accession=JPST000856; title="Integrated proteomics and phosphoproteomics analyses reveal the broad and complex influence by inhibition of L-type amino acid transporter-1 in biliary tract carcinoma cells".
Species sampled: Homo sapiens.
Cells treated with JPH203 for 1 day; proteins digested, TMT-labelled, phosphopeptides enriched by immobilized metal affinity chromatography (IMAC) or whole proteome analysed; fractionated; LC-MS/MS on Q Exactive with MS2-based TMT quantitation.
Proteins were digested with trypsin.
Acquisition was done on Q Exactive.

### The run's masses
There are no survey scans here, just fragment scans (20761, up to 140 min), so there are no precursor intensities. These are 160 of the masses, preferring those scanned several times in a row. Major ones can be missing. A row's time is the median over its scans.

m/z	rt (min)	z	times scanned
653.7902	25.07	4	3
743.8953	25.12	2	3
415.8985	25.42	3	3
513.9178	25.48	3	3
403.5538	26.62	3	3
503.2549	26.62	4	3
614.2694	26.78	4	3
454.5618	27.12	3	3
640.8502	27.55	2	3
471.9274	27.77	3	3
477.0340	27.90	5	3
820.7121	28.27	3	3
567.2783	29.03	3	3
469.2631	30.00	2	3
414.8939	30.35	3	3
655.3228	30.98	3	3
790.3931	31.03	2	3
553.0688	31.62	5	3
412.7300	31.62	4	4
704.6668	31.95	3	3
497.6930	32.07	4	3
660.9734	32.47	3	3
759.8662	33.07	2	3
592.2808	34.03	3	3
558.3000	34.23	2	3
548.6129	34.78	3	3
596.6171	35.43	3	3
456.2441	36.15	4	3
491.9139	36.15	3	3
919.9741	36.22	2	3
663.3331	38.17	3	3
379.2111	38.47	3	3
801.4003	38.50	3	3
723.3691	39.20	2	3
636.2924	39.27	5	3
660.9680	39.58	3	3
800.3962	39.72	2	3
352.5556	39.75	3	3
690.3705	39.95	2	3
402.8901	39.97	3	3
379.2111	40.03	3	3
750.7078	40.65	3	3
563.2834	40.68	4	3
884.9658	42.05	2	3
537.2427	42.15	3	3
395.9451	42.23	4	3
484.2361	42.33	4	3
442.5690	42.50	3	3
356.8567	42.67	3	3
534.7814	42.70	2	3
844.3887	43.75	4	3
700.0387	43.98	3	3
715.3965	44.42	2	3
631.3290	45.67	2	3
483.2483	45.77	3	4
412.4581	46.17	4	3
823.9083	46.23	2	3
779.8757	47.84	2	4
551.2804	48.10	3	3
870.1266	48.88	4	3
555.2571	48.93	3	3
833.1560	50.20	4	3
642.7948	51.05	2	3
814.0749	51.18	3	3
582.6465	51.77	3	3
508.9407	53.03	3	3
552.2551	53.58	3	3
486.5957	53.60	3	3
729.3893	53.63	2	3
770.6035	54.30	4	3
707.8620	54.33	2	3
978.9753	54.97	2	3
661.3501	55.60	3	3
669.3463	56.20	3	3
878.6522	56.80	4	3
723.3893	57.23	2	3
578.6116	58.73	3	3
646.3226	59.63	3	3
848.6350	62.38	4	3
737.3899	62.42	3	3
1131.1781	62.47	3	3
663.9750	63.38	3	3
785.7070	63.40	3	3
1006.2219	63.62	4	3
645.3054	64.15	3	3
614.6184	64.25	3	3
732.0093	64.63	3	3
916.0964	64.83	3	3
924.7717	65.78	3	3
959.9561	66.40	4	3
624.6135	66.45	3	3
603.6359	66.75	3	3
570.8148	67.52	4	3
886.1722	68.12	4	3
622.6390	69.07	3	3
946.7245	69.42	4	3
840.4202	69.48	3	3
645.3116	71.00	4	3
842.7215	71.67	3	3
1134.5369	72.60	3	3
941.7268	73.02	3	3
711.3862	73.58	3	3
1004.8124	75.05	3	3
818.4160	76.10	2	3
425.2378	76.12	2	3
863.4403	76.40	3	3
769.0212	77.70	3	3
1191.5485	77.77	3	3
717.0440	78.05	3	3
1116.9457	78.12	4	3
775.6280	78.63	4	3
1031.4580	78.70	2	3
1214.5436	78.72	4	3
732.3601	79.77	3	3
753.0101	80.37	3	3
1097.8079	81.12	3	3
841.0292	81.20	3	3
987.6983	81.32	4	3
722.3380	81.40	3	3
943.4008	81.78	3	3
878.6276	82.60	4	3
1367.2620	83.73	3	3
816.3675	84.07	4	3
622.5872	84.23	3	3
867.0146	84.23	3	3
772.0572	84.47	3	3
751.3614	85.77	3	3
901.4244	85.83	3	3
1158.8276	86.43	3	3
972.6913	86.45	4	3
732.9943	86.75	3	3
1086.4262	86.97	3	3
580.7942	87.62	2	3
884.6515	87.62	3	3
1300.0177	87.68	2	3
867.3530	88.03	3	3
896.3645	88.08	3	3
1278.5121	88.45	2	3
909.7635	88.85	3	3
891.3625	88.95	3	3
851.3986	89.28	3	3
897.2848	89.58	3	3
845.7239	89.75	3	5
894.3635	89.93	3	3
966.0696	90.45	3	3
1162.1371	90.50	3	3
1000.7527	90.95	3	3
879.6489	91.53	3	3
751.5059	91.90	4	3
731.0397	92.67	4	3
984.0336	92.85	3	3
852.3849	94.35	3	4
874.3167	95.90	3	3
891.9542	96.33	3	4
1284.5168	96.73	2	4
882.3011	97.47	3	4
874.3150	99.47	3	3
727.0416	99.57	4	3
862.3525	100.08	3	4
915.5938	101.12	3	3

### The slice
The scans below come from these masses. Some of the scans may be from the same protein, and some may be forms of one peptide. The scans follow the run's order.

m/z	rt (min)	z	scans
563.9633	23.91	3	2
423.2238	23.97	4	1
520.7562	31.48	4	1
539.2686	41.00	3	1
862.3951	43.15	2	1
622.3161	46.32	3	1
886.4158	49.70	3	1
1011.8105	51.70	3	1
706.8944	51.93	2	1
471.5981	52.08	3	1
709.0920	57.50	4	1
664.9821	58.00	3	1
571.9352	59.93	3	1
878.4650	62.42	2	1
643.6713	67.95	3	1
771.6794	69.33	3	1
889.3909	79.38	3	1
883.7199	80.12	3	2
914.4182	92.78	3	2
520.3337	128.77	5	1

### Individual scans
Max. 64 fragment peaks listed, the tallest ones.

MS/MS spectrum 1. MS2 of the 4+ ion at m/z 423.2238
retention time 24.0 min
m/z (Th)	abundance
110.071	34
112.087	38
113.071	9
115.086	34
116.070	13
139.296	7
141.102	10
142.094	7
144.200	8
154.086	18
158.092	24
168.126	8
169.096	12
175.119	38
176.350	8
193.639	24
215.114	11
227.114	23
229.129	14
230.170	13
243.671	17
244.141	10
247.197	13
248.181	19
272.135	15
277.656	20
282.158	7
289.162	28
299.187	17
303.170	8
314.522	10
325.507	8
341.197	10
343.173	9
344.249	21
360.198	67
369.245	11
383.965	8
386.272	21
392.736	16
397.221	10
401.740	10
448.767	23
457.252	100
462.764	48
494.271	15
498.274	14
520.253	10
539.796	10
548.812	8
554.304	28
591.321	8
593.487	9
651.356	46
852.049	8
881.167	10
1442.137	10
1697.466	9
Possible sequences: {"[TMT6plex]-RQT[Phospho]TSRPPPAGGR": "95%"}
From: Unconventional myosin-Ie (MYO1E, Q12965)
Assignments:
112.087: immonium R-NH3
141.102: int. PA-CO
158.092: y1-NH3
169.096: int. PA
175.119: y1
193.639: b1^2
215.114: y2-NH3
229.129: y5^2
230.170: whole tag
244.141: int. SR
272.135: y3-NH3
277.656: y6^2
289.162: y3
299.187: b3-H3PO4^2
343.173: y4-NH3
360.198: y4
386.272: b1
457.252: y5
498.274: y10^2
539.796: y11-H3PO4^2
554.304: y6
651.356: y7

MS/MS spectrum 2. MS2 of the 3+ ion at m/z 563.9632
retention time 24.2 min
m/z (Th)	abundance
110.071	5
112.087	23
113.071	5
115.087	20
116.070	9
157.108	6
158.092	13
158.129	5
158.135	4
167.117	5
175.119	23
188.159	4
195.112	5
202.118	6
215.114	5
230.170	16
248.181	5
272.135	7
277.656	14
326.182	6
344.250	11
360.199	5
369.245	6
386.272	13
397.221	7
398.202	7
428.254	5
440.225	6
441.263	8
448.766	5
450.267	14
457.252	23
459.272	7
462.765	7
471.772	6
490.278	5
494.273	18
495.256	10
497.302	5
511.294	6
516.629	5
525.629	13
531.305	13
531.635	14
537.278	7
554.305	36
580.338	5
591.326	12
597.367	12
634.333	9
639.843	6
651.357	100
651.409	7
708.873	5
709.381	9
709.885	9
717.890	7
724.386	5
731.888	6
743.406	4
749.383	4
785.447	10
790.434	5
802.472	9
The same neutral mass as scan 1, at another charge and at about the same time. A modification may sit on another residue here, which would move the fragments between the two sites. Recurring here: scan 1's b1, y1, y4, y5, y6, y6^2 and y7.
Possible sequences: {"[TMT6plex]-RQTTS[Phospho]RPPPAGGR": "60%", "[TMT6plex]-RQT[Phospho]TSRPPPAGGR": "25%", "[TMT6plex]-RQTT[Phospho]SRPPPAGGR": "15%"}
The doubt is over which residue is modified.
From: Unconventional myosin-Ie (MYO1E, Q12965)
Assignments (first sequence):
112.087: immonium R-NH3
157.108: y1-H2O
158.092: y1-NH3
167.117: int. PP-CO
175.119: y1
195.112: int. PP
215.114: y2-NH3
230.170: whole tag
272.135: y3-NH3
277.656: y6^2
326.182: y7^2
360.199: y4
386.272: b1
440.225: y5-NH3
457.252: y5
497.302: b2-NH3
531.305: precursor-H3PO4^3
531.635: precursor-H3PO4^3 isotope
537.278: y6-NH3
554.305: y6
597.367: b3-H2O
634.333: y7-NH3
651.357: y7
749.383: b12-H2O^2
785.447: b5-H3PO4
790.434: y8-NH3

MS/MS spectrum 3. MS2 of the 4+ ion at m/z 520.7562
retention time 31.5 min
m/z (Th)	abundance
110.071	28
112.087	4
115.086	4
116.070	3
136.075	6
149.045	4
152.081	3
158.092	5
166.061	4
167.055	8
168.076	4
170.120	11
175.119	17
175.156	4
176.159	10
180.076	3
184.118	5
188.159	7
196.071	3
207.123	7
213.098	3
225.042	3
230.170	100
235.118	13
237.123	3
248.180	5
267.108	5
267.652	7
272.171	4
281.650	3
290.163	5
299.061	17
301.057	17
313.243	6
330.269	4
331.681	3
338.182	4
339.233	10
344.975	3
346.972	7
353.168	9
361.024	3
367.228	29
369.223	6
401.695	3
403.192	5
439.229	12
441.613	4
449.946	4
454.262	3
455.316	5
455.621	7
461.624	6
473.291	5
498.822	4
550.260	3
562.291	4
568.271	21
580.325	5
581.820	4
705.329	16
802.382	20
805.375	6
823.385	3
Possible sequences: {"[TMT6plex]-HSS[Phospho]GQDK[TMT6plex]PHETYR": "90%", "[TMT6plex]-HS[Phospho]SGQDK[TMT6plex]PHETYR": "10%"}
The doubt is over which residue is modified.
From: General transcription factor 3C polypeptide 1 (GTF3C1, Q12789)
Assignments (first sequence):
110.071: immonium H
112.087: immonium R-NH3
136.075: immonium Y
158.092: y1-NH3
175.119: y1
184.118: b1^2
230.170: whole tag
338.182: y2
339.233: a1
353.168: y5^2
367.228: b1
401.695: y6^2
439.229: y3
454.262: b2
550.260: y4-H2O
568.271: y4
580.325: y7^2
705.329: y5
802.382: y6
823.385: b6-H3PO4

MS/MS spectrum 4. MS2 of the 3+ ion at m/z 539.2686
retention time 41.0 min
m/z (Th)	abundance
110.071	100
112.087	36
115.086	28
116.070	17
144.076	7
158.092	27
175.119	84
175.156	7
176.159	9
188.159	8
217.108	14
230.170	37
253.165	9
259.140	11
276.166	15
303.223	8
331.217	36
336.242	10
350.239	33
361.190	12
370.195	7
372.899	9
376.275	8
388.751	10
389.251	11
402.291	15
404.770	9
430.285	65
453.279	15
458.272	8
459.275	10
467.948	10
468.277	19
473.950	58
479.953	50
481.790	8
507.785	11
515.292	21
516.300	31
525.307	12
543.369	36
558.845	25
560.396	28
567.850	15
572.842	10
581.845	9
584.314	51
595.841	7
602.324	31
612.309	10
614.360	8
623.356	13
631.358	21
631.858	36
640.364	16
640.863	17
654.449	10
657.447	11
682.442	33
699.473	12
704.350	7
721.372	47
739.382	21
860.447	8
Possible sequences: {"[TMT6plex]-TVLRHS[Phospho]GS[Phospho]LTR": "95%"}
From: Phospholipid-transporting ATPase IH (ATP11A, P98196)
Assignments:
110.071: immonium H
112.087: immonium R-NH3
158.092: y1-NH3
175.119: y1
230.170: whole tag
259.140: y2-NH3
276.166: y2
303.223: a1
331.217: b1
350.239: b4^2
389.251: y3
402.291: a2
430.285: b2
453.279: b6-H3PO4^2
458.272: y4-H3PO4
481.790: b7-H3PO4^2
515.292: y5-H3PO4
543.369: b3
682.442: b4-NH3
699.473: b4

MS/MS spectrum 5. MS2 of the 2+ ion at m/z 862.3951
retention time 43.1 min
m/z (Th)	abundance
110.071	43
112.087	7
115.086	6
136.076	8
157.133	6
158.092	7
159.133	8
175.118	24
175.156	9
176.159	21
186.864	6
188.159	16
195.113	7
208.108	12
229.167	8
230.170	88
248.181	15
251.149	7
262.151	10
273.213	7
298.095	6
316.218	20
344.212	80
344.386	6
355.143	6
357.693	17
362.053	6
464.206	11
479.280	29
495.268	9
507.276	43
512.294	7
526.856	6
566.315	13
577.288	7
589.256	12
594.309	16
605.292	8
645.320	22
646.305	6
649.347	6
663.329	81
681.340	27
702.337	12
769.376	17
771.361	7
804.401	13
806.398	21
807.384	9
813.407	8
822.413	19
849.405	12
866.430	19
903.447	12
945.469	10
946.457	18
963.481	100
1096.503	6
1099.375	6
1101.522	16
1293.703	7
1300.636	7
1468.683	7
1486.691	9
Possible sequences: {"[TMT6plex]-NYSS[Phospho]PPPC[Carbamidomethyl]HLSR": "99%"}
From: Transcriptional repressor NF-X1 (NFX1, Q12986)
Assignments:
110.071: immonium H
112.087: immonium R-NH3
136.076: immonium Y
158.092: y1-NH3
175.118: y1
195.113: int. PP
230.170: whole tag
251.149: int. HL
262.151: y2
298.095: int. C[Carbamidomethyl]H
316.218: a1
344.212: b1
355.143: int. PPC[Carbamidomethyl]
479.280: a2
495.268: y4-NH3
507.276: b2
512.294: y4
566.315: a3
577.288: b3-NH3
589.256: int. PPPC[Carbamidomethyl]H
594.309: b3
663.329: b4-H3PO4
702.337: int. PPPC[Carbamidomethyl]HL
769.376: y6
813.407: precursor-H3PO4^2
849.405: y7-NH3
866.430: y7
945.469: y8-H2O
946.457: y8-NH3
963.481: y8

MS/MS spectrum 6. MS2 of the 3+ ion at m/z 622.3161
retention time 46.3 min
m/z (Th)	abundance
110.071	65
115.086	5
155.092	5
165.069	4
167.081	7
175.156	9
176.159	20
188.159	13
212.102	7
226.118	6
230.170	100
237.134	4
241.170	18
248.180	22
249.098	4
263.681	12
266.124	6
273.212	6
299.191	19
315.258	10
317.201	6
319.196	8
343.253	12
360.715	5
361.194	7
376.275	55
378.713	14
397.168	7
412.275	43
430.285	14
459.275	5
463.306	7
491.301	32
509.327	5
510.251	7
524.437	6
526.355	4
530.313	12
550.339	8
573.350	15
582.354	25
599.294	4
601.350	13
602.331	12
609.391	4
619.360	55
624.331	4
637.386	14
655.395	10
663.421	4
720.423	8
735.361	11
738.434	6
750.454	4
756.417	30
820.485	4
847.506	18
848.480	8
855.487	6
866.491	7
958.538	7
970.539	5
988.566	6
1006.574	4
Possible sequences: {"[TMT6plex]-LS[Phospho]PQM[Oxidation]QVHQDK[TMT6plex]": "99%"}
From: Nucleosome-remodeling factor subunit BPTF (BPTF, Q12830)
Assignments:
110.071: immonium H
226.118: int. PQ
230.170: whole tag
237.134: int. VH
266.124: int. HQ
315.258: a1
343.253: b1
376.275: y1
378.713: y4^2
412.275: b2-H3PO4
491.301: y2
509.327: b3-H3PO4
510.251: b2
601.350: y3-H2O
602.331: y3-NH3
619.360: y3
637.386: b4-H3PO4
735.361: b4
756.417: y4
855.487: y5

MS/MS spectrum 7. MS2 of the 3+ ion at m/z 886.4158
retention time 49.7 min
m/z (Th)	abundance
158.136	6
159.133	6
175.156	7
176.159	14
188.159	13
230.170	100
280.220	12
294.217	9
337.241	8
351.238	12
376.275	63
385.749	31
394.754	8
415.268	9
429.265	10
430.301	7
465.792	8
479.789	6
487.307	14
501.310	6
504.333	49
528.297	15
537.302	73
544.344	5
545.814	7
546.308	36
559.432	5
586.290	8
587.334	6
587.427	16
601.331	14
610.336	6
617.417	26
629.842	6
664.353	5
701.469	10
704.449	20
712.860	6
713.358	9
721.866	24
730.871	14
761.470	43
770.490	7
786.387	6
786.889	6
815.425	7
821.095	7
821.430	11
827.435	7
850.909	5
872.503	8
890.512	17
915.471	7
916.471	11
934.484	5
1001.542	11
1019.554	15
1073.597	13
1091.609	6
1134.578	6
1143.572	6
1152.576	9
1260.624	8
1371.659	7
Possible sequences: {"[TMT6plex]-K[TMT6plex]NS[Phospho]STDQGS[Phospho]DEEGSLQK[TMT6plex]": "80%", "[TMT6plex]-K[TMT6plex]NSS[Phospho]TDQGS[Phospho]DEEGSLQK[TMT6plex]": "15%"}
The doubt is over which residue is modified.
From: General transcription factor 3C polypeptide 1 (GTF3C1, Q12789)
Assignments (first sequence):
230.170: whole tag
294.217: b1^2
351.238: b2^2
376.275: y1
385.749: b3-H3PO4^2
429.265: b4-H3PO4^2
479.789: b5-H3PO4^2
487.307: y2-NH3
504.333: y2
537.302: b6-H3PO4^2
559.432: a1
586.290: b6^2
587.427: b1
601.331: b7-H3PO4^2
617.417: y3
629.842: b8-H3PO4^2
701.469: b2
704.449: y4
761.470: y5
770.490: b3-H3PO4
872.503: y6-H2O
890.512: y6
1001.542: y7-H2O
1019.554: y7
1073.597: b6-H3PO4
1134.578: y8
1260.624: y10-H3PO4

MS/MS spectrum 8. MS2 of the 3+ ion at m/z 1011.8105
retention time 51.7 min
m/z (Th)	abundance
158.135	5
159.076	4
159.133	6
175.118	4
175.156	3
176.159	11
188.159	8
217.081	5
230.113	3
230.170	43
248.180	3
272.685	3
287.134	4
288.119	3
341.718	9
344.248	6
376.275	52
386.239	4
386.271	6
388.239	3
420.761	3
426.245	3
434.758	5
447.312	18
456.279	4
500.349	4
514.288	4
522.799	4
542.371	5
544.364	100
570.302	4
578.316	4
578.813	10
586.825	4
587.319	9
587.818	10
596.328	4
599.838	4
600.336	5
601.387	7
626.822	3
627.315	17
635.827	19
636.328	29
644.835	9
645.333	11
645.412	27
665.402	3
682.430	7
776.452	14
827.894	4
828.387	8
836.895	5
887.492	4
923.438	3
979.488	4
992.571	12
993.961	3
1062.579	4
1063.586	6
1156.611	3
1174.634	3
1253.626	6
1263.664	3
Possible sequences: {"[TMT6plex]-RRASWASEN[Deamidated]GET[Phospho]DAEGTQMTPAK[TMT6plex] isolated at M+1": "90%"}
From: General transcription factor 3C polypeptide 1 (GTF3C1, Q12789)
Assignments:
159.076: int. AS
217.081: int. SE
230.113: int. TQ
230.170: whole tag
272.685: y3^2
287.134: int. GTQ
288.119: int. ASE
341.718: b4-H2O^2
376.275: y1
386.271: b1
434.758: b5-H2O^2
447.312: y2
514.288: b7-NH3^2
522.799: b7^2
542.371: b2
544.364: y3
578.316: b8-H2O^2
578.813: b8-H2O^2 isotope
587.319: b8^2
587.818: b8^2 isotope
635.827: b9-H2O^2
636.328: b9-H2O^2 isotope
644.835: b9^2
645.333: b9^2 isotope
645.412: y4
682.430: b4-H2O
776.452: y5
836.895: b13-H3PO4^2
887.492: y6-NH3
1062.579: y8
1063.586: y8 isotope
1156.611: b8-NH3

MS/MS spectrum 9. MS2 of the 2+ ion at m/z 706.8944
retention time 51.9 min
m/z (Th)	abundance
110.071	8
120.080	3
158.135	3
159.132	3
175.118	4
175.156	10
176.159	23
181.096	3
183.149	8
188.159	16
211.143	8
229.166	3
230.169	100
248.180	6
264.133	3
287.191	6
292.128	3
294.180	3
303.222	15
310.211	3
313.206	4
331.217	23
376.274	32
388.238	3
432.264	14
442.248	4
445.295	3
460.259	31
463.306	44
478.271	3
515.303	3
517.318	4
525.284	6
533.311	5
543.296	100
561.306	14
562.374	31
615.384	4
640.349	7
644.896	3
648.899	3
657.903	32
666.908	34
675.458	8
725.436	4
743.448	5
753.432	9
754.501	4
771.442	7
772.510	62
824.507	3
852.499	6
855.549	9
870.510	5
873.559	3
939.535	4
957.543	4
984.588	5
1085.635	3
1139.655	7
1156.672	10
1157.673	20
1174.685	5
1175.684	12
Possible sequences: {"[TMT6plex]-TET[Phospho]PIVSK[TMT6plex]": "99%"}
From: Vesicle-associated membrane protein-associated protein B/C (VAPB, O95292)
Assignments:
183.149: int. PI-CO
211.143: int. PI
230.169: whole tag
303.222: a1
310.211: int. PIV
331.217: b1
376.274: y1
432.264: a2
442.248: b2-H2O
445.295: y2-H2O
460.259: b2
463.306: y2
543.296: b3-H3PO4
562.374: y3
640.349: b4-H3PO4
657.903: precursor-H3PO4^2
675.458: y4
753.432: b5-H3PO4
754.501: y5-H2O
772.510: y5
852.499: b6-H3PO4
855.549: y6-H3PO4
939.535: b7-H3PO4
984.588: y7-H3PO4

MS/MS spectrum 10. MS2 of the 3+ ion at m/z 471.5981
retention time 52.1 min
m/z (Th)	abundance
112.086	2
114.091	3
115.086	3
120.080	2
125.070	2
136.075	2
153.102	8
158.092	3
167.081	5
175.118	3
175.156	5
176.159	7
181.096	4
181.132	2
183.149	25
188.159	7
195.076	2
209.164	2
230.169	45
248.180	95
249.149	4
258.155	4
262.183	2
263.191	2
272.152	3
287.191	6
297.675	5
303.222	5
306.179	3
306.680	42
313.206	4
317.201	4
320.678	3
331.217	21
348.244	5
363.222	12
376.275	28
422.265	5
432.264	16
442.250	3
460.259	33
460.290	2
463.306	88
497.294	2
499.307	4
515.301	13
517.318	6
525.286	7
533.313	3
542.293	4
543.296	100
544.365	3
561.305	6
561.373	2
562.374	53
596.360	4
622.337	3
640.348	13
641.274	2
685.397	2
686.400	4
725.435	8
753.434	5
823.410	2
Same neutral mass as scan 9, at another charge and at about the same time. Recurring here: that scan's b1, b2, y1, y2 and y3.
Possible sequences: {"[TMT6plex]-TET[Phospho]PIVSK[TMT6plex]": "99%"}
From: Vesicle-associated membrane protein-associated protein B/C (VAPB, O95292)
Assignments:
230.169: whole tag
303.222: a1
331.217: b1
376.275: y1
432.264: a2
442.250: b2-H2O
460.259: b2
463.306: y2
543.296: b3-H3PO4
544.365: y3-H2O
562.374: y3
640.348: b4-H3PO4
641.274: b3
753.434: b5-H3PO4

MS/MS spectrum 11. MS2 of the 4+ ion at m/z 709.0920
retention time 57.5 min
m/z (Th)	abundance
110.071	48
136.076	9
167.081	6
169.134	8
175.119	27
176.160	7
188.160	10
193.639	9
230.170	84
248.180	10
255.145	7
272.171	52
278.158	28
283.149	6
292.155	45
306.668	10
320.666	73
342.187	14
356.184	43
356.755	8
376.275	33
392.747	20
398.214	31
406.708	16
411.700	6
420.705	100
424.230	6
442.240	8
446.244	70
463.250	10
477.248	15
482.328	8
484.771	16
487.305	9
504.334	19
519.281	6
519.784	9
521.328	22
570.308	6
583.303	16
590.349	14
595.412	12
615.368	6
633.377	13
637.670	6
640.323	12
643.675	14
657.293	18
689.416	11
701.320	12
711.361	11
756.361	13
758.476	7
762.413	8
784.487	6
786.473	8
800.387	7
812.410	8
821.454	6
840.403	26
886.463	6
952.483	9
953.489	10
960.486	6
Possible sequences: {"[TMT6plex]-TDHGAEIVYK[TMT6plex]S[Phospho]PVVSGDTS[Phospho]PR": "75%", "[TMT6plex]-TDHGAEIVYK[TMT6plex]S[Phospho]PVVSGDT[Phospho]SPR": "10%", "[TMT6plex]-TDHGAEIVY[Phospho]K[TMT6plex]SPVVSGDTS[Phospho]PR": "5%", "[TMT6plex]-TDHGAEIVYK[TMT6plex]S[Phospho]PVVS[Phospho]GDTSPR": "5%"}
The doubt is over which residue is modified.
From: Microtubule-associated protein tau (MAPT, P10636)
Assignments (first sequence):
110.071: immonium H
136.076: immonium Y
175.119: y1
230.170: whole tag
255.145: y2-NH3
272.171: y2
283.149: b3-H2O^2
292.155: b3^2
320.666: b4^2
356.184: b5^2
411.700: b6-H2O^2
420.705: b6^2
442.240: y4-H3PO4
446.244: b2
477.248: b7^2
521.328: int. YK[TMT6plex]
583.303: b3
640.323: b4
701.320: y7-H3PO4
711.361: b5
800.387: y8-H3PO4
812.410: a6
821.454: b11-H3PO4^2
840.403: b6
953.489: b7

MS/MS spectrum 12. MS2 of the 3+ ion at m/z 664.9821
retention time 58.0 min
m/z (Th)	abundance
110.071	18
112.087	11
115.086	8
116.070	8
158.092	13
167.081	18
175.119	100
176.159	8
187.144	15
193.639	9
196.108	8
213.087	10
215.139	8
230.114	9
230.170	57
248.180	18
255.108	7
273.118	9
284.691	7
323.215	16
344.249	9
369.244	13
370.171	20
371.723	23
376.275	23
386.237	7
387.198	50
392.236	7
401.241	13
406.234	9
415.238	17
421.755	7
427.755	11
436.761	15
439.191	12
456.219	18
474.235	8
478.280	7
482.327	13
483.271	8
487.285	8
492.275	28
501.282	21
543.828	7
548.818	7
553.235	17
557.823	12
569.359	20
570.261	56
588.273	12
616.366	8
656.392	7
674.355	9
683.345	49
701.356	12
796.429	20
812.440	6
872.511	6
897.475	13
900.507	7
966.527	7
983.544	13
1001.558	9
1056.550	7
Possible sequences: {"[TMT6plex]-RLSSS[Phospho]SATLLNS[Phospho]PDR": "50%", "[TMT6plex]-RLS[Phospho]SSSATLLNS[Phospho]PDR": "35%", "[TMT6plex]-RLSS[Phospho]SSATLLNS[Phospho]PDR": "10%"}
The doubt is over which residue is modified.
From: Ensconsin (MAP7, Q14244)
Assignments (first sequence):
112.087: immonium R-NH3
158.092: y1-NH3
175.119: y1
187.144: int. TL-CO
193.639: b1^2
213.087: int. PD
215.139: int. TL
230.170: whole tag
273.118: y2-NH3
284.691: b3-H2O^2
370.171: y3-NH3
371.723: b5-H3PO4^2
387.198: y3
415.238: b6-H3PO4^2
439.191: y7-NH3^2
456.219: y4-H3PO4
482.327: b2-NH3
501.282: b8-H3PO4^2
557.823: b9-H3PO4^2
569.359: b3-NH3
570.261: y5-H3PO4
656.392: b4-NH3
683.345: y6-H3PO4
796.429: y7-H3PO4
897.475: y8-H3PO4
900.507: b7-H3PO4
1001.558: b8-H3PO4

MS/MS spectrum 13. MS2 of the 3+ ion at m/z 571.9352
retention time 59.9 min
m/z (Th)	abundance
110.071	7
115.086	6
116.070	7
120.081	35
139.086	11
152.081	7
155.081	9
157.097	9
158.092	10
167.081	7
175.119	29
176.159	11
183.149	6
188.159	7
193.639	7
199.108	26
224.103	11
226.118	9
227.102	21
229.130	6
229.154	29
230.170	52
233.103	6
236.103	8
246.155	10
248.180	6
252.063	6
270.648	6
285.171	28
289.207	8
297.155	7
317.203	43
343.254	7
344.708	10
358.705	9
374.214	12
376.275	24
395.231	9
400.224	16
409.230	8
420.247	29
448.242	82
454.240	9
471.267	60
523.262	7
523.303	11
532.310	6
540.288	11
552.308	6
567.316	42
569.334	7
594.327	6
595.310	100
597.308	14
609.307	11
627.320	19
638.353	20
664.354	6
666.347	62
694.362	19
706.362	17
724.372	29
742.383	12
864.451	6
Possible sequences: {"[TMT6plex]-SMFAPEPSS[Phospho]PGAAR": "95%"}
From: GTP-binding protein 1 (GTPBP1, O00178)
Assignments:
120.081: immonium F
155.081: int. PG
158.092: y1-NH3
175.119: y1
199.108: int. PE-CO
226.118: int. PGA
227.102: int. PE
229.130: y2-NH3
230.170: whole tag
246.155: y2
270.648: y6-H3PO4^2
289.207: a1
297.155: int. PGAA
317.203: b1
374.214: y4
420.247: a2
448.242: b2
454.240: y5-NH3
471.267: y5
540.288: y6-H3PO4
567.316: a3
595.310: b3
627.320: y7-H3PO4
638.353: a4
666.347: b4
724.372: y8-H3PO4

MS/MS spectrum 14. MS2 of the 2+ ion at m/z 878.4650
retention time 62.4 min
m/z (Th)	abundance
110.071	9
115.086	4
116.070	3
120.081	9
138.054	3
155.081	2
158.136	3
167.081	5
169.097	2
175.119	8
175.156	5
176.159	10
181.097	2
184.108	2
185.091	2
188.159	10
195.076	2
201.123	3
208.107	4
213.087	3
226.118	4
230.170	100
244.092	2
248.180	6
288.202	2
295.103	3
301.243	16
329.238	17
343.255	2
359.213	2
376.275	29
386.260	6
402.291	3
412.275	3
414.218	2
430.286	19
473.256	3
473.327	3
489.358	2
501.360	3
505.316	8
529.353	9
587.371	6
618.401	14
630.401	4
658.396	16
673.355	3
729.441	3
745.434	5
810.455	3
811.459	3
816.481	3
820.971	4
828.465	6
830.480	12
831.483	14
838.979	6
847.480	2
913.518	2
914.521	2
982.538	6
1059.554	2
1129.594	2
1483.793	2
Possible sequences: {"[TMT6plex]-VTVEST[Phospho]PDLEK[TMT6plex]": "99%"}
From: Ensconsin (MAP7, Q14244)
Assignments:
230.170: whole tag
301.243: a1
329.238: b1
376.275: y1
402.291: a2
412.275: b2-H2O
430.286: b2
501.360: a3
505.316: y2
529.353: b3
618.401: y3
630.401: a4
658.396: b4
745.434: b5
828.465: b6-H3PO4
830.480: y5
913.518: y6-H3PO4
914.521: y6-H3PO4 isotope
1129.594: y8-H3PO4

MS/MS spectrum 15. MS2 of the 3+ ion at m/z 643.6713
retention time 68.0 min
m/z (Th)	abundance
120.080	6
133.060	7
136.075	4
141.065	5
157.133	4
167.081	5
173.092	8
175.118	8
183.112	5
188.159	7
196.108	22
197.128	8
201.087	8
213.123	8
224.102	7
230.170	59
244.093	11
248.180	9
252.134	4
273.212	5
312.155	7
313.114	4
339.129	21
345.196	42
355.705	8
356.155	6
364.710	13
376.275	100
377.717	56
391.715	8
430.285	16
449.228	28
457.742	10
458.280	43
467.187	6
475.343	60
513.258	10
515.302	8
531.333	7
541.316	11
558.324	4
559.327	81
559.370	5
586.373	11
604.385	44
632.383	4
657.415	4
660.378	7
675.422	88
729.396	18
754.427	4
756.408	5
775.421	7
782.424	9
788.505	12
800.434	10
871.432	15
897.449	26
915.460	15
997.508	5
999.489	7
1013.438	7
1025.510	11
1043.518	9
Possible sequences: {"[TMT6plex]-DITTS[Phospho]ADQIAEVK[TMT6plex]": "90%", "[TMT6plex]-DITT[Phospho]SADQIAEVK[TMT6plex]": "5%"}
The doubt is over which residue is modified.
From: Protein phosphatase Slingshot homolog 2 (SSH2, Q76I76)
Assignments (first sequence):
173.092: int. AE-CO
201.087: int. AE
230.170: whole tag
244.093: int. DQ
345.196: b1
376.275: y1
430.285: a2
458.280: b2
475.343: y2
531.333: a3
541.316: b3-H2O
559.327: b3
586.373: y3-H2O
604.385: y3
632.383: a4
657.415: y4-H2O
660.378: b4
675.422: y4
729.396: b5-H3PO4
788.505: y5
800.434: b6-H3PO4
915.460: b7-H3PO4
1013.438: b7
1043.518: b8-H3PO4

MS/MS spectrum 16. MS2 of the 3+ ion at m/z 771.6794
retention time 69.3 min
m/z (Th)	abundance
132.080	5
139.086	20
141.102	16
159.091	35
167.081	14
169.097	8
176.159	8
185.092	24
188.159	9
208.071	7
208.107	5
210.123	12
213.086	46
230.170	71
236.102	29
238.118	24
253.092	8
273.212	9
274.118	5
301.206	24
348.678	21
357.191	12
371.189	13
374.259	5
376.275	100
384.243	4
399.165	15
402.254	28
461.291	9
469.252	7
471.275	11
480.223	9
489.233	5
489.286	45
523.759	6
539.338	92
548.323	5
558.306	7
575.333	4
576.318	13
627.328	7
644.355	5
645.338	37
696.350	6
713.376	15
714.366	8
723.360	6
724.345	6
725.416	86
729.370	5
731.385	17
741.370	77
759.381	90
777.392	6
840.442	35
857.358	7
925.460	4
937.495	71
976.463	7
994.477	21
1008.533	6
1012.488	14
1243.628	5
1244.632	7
Possible sequences: {"[TMT6plex]-ATSSS[Phospho]NPSS[Phospho]PAPDWYK[TMT6plex]": "70%", "[TMT6plex]-ATSSS[Phospho]NPS[Phospho]SPAPDWYK[TMT6plex]": "20%", "[TMT6plex]-ATSSSNPS[Phospho]S[Phospho]PAPDWYK[TMT6plex]": "10%"}
The doubt is over which residue is modified.
From: Transcriptional regulator ATRX (ATRX, P46100)
Assignments (first sequence):
141.102: int. PA-CO
159.091: immonium W
167.081: int. PS-H2O
169.097: int. PA
185.092: int. PS
213.086: int. PD
230.170: whole tag
273.212: a1
301.206: b1
374.259: a2
376.275: y1
384.243: b2-H2O
399.165: int. PDW
402.254: b2
461.291: a3
469.252: y5^2
471.275: b3-H2O
489.286: b3
539.338: y2
548.323: a4
558.306: b4-H2O
576.318: b4
645.338: b5-H3PO4
725.416: y3
759.381: b6-H3PO4
840.442: y4
857.358: b6
937.495: y5
1008.533: y6

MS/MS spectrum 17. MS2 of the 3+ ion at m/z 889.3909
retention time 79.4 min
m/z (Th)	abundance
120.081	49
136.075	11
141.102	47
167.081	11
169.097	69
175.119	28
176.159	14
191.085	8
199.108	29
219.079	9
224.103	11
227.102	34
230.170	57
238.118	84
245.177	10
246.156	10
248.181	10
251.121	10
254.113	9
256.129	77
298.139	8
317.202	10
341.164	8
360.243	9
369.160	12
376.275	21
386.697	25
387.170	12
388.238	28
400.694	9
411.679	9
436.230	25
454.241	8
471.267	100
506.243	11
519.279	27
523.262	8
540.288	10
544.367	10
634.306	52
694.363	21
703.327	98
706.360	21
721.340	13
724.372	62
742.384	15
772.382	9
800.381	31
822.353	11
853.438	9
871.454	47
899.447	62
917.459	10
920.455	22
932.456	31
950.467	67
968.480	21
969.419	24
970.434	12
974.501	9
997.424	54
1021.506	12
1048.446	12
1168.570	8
Possible sequences: {"[TMT6plex]-SAMDS[Phospho]PVPASM[Oxidation]FAPEPSS[Phospho]PGAAR isolated at M+1": "90%", "[TMT6plex]-SAMDS[Phospho]PVPASM[Oxidation]FAPEPS[Phospho]SPGAAR isolated at M+1": "5%"}
The doubt is over which residue is modified.
From: GTP-binding protein 1 (GTPBP1, O00178)
Assignments (first sequence):
120.081: immonium F
141.102: int. PA-CO
169.097: int. PA
175.119: y1
199.108: int. PE-CO
227.102: int. PE
230.170: whole tag
238.118: int. PAS-H2O
246.156: y2
256.129: int. PAS
298.139: int. APE
317.202: b1
360.243: a2
388.238: b2
411.679: y8^2
454.241: y5-NH3
471.267: y5
519.279: b3
540.288: y6-H3PO4
634.306: b4
703.327: b5-H3PO4
724.372: y8-H3PO4
800.381: b6-H3PO4
822.353: y8
899.447: b7-H3PO4
950.467: y10-H3PO4
997.424: b7
1021.506: y11-H3PO4
1048.446: y10
1168.570: y12-H3PO4

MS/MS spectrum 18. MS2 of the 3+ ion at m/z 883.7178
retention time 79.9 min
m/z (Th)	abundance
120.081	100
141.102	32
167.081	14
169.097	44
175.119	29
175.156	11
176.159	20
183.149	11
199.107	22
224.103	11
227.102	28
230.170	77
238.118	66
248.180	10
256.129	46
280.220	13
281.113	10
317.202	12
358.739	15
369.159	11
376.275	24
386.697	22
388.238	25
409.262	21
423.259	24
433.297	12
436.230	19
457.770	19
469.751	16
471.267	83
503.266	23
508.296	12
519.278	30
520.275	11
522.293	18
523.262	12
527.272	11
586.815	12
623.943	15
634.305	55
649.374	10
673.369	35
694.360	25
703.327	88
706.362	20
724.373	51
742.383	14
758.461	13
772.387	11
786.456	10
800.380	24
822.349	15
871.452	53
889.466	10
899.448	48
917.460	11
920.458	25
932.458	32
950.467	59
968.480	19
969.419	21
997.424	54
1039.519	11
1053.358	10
Compared with scan 13, the neutral mass is about 935.35 Da heavier. Shared peaks include scan 13's b1, y1 and y5.
Possible sequences: {"[TMT6plex]-SAMDS[Phospho]PVPASMFAPEPSS[Phospho]PGAAR": "75%", "[TMT6plex]-SAMDS[Phospho]PVPASMFAPEPS[Phospho]SPGAAR": "15%", "[TMT6plex]-SAMDS[Phospho]PVPAS[Phospho]MFAPEPSSPGAAR": "10%"}
The doubt is over which residue is modified.
From: GTP-binding protein 1 (GTPBP1, O00178)
Assignments (first sequence):
120.081: immonium F
175.119: y1
230.170: whole tag
238.118: int. PAS-H2O
256.129: int. PAS
317.202: b1
388.238: b2
471.267: y5
519.278: b3
634.305: b4
703.327: b5-H3PO4
724.373: y8-H3PO4
800.380: b6-H3PO4
822.349: y8
899.448: b7-H3PO4
950.467: y10-H3PO4
997.424: b7

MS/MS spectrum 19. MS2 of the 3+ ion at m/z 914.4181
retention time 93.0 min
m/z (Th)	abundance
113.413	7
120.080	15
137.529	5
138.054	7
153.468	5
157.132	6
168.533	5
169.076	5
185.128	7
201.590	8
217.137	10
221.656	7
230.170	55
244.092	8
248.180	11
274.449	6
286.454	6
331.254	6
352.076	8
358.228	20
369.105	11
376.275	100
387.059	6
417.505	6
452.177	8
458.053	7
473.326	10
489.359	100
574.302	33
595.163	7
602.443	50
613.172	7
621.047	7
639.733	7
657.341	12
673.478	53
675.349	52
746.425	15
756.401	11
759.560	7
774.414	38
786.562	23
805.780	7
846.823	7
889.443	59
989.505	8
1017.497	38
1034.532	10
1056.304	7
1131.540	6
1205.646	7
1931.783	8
Possible sequences: {"[TMT6plex]-QSETVDQNS[Phospho]DS[Phospho]DEMLAILK[TMT6plex]": "99%"}
From: Transcriptional regulator ATRX (ATRX, P46100)
Assignments:
157.132: int. LA-CO
185.128: int. LA
230.170: whole tag
244.092: int. DQ
358.228: b1
376.275: y1
489.359: y2
574.302: b3
602.443: y3
657.341: b4-H2O
673.478: y4
675.349: b4
746.425: a5
756.401: b5-H2O
774.414: b5
786.562: y5
889.443: b6
989.505: a7
1017.497: b7
1131.540: b8

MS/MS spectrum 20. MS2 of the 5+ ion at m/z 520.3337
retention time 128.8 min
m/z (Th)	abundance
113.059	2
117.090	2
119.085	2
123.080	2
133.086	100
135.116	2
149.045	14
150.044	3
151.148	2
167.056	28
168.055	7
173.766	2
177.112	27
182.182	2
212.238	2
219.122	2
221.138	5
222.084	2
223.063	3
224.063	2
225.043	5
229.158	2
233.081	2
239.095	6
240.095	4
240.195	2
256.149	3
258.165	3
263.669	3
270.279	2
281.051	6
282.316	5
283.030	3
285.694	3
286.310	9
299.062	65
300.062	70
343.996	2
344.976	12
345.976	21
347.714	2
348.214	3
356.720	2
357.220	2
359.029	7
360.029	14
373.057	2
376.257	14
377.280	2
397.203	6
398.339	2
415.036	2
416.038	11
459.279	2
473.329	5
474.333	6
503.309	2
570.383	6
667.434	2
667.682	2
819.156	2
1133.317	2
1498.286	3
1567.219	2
Possible sequences: unassigned

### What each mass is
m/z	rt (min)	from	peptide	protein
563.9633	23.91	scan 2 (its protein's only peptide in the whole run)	[TMT6plex]-RQTTS[Phospho]RPPPAGGR (site uncertain)	MYO1E (rests on one peptide)
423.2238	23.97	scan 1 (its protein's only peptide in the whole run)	[TMT6plex]-RQT[Phospho]TSRPPPAGGR	MYO1E (rests on one peptide)
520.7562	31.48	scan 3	[TMT6plex]-HSS[Phospho]GQDK[TMT6plex]PHETYR (site uncertain)	GTF3C1
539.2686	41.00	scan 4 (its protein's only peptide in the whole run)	[TMT6plex]-TVLRHS[Phospho]GS[Phospho]LTR	ATP11A (rests on one peptide)
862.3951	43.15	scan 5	[TMT6plex]-NYSS[Phospho]PPPC[Carbamidomethyl]HLSR	NFX1
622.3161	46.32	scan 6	[TMT6plex]-LS[Phospho]PQM[Oxidation]QVHQDK[TMT6plex]	BPTF
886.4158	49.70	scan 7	[TMT6plex]-K[TMT6plex]NS[Phospho]STDQGS[Phospho]DEEGSLQK[TMT6plex] (site uncertain)	GTF3C1
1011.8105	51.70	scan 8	[TMT6plex]-RRASWASEN[Deamidated]GET[Phospho]DAEGTQMTPAK[TMT6plex] isolated at M+1	GTF3C1
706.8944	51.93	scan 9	[TMT6plex]-TET[Phospho]PIVSK[TMT6plex]	VAPB
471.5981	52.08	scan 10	[TMT6plex]-TET[Phospho]PIVSK[TMT6plex]	VAPB
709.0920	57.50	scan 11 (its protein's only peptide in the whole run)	[TMT6plex]-TDHGAEIVYK[TMT6plex]S[Phospho]PVVSGDTS[Phospho]PR (site uncertain)	MAPT (rests on one peptide)
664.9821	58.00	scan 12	[TMT6plex]-RLSSS[Phospho]SATLLNS[Phospho]PDR (site uncertain)	MAP7
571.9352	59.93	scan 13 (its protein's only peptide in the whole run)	[TMT6plex]-SMFAPEPSS[Phospho]PGAAR	GTPBP1 (rests on one peptide)
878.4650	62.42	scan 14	[TMT6plex]-VTVEST[Phospho]PDLEK[TMT6plex]	MAP7
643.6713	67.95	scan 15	[TMT6plex]-DITTS[Phospho]ADQIAEVK[TMT6plex] (site uncertain)	SSH2
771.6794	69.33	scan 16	[TMT6plex]-ATSSS[Phospho]NPSS[Phospho]PAPDWYK[TMT6plex] (site uncertain)	ATRX
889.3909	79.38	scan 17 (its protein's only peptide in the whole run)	[TMT6plex]-SAMDS[Phospho]PVPASM[Oxidation]FAPEPSS[Phospho]PGAAR isolated at M+1 (site uncertain)	GTPBP1 (rests on one peptide)
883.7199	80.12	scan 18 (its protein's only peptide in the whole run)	[TMT6plex]-SAMDS[Phospho]PVPASMFAPEPSS[Phospho]PGAAR (site uncertain)	GTPBP1 (rests on one peptide)
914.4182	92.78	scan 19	[TMT6plex]-QSETVDQNS[Phospho]DS[Phospho]DEMLAILK[TMT6plex]	ATRX
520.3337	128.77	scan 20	not assigned	-

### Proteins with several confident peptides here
- Scans 3, 7 and 8: 3 peptides of General transcription factor 3C polypeptide 1 (GTF3C1, Q12789). These scans cover residues 601-613, 1060-1076 and 1862-1884 of its 2109 residues.
- Scans 12 and 14: 2 peptides of Ensconsin (MAP7, Q14244). These scans cover residues 198-212 and 668-678 of its 749 residues.
- Scans 13, 17 and 18: 2 peptides of GTP-binding protein 1 (GTPBP1, O00178). These scans cover residues 8-30 of its 669 residues.
- Scans 16 and 19: 2 peptides of Transcriptional regulator ATRX (ATRX, P46100). These scans cover residues 721-739 and 1988-2003 of its 2492 residues.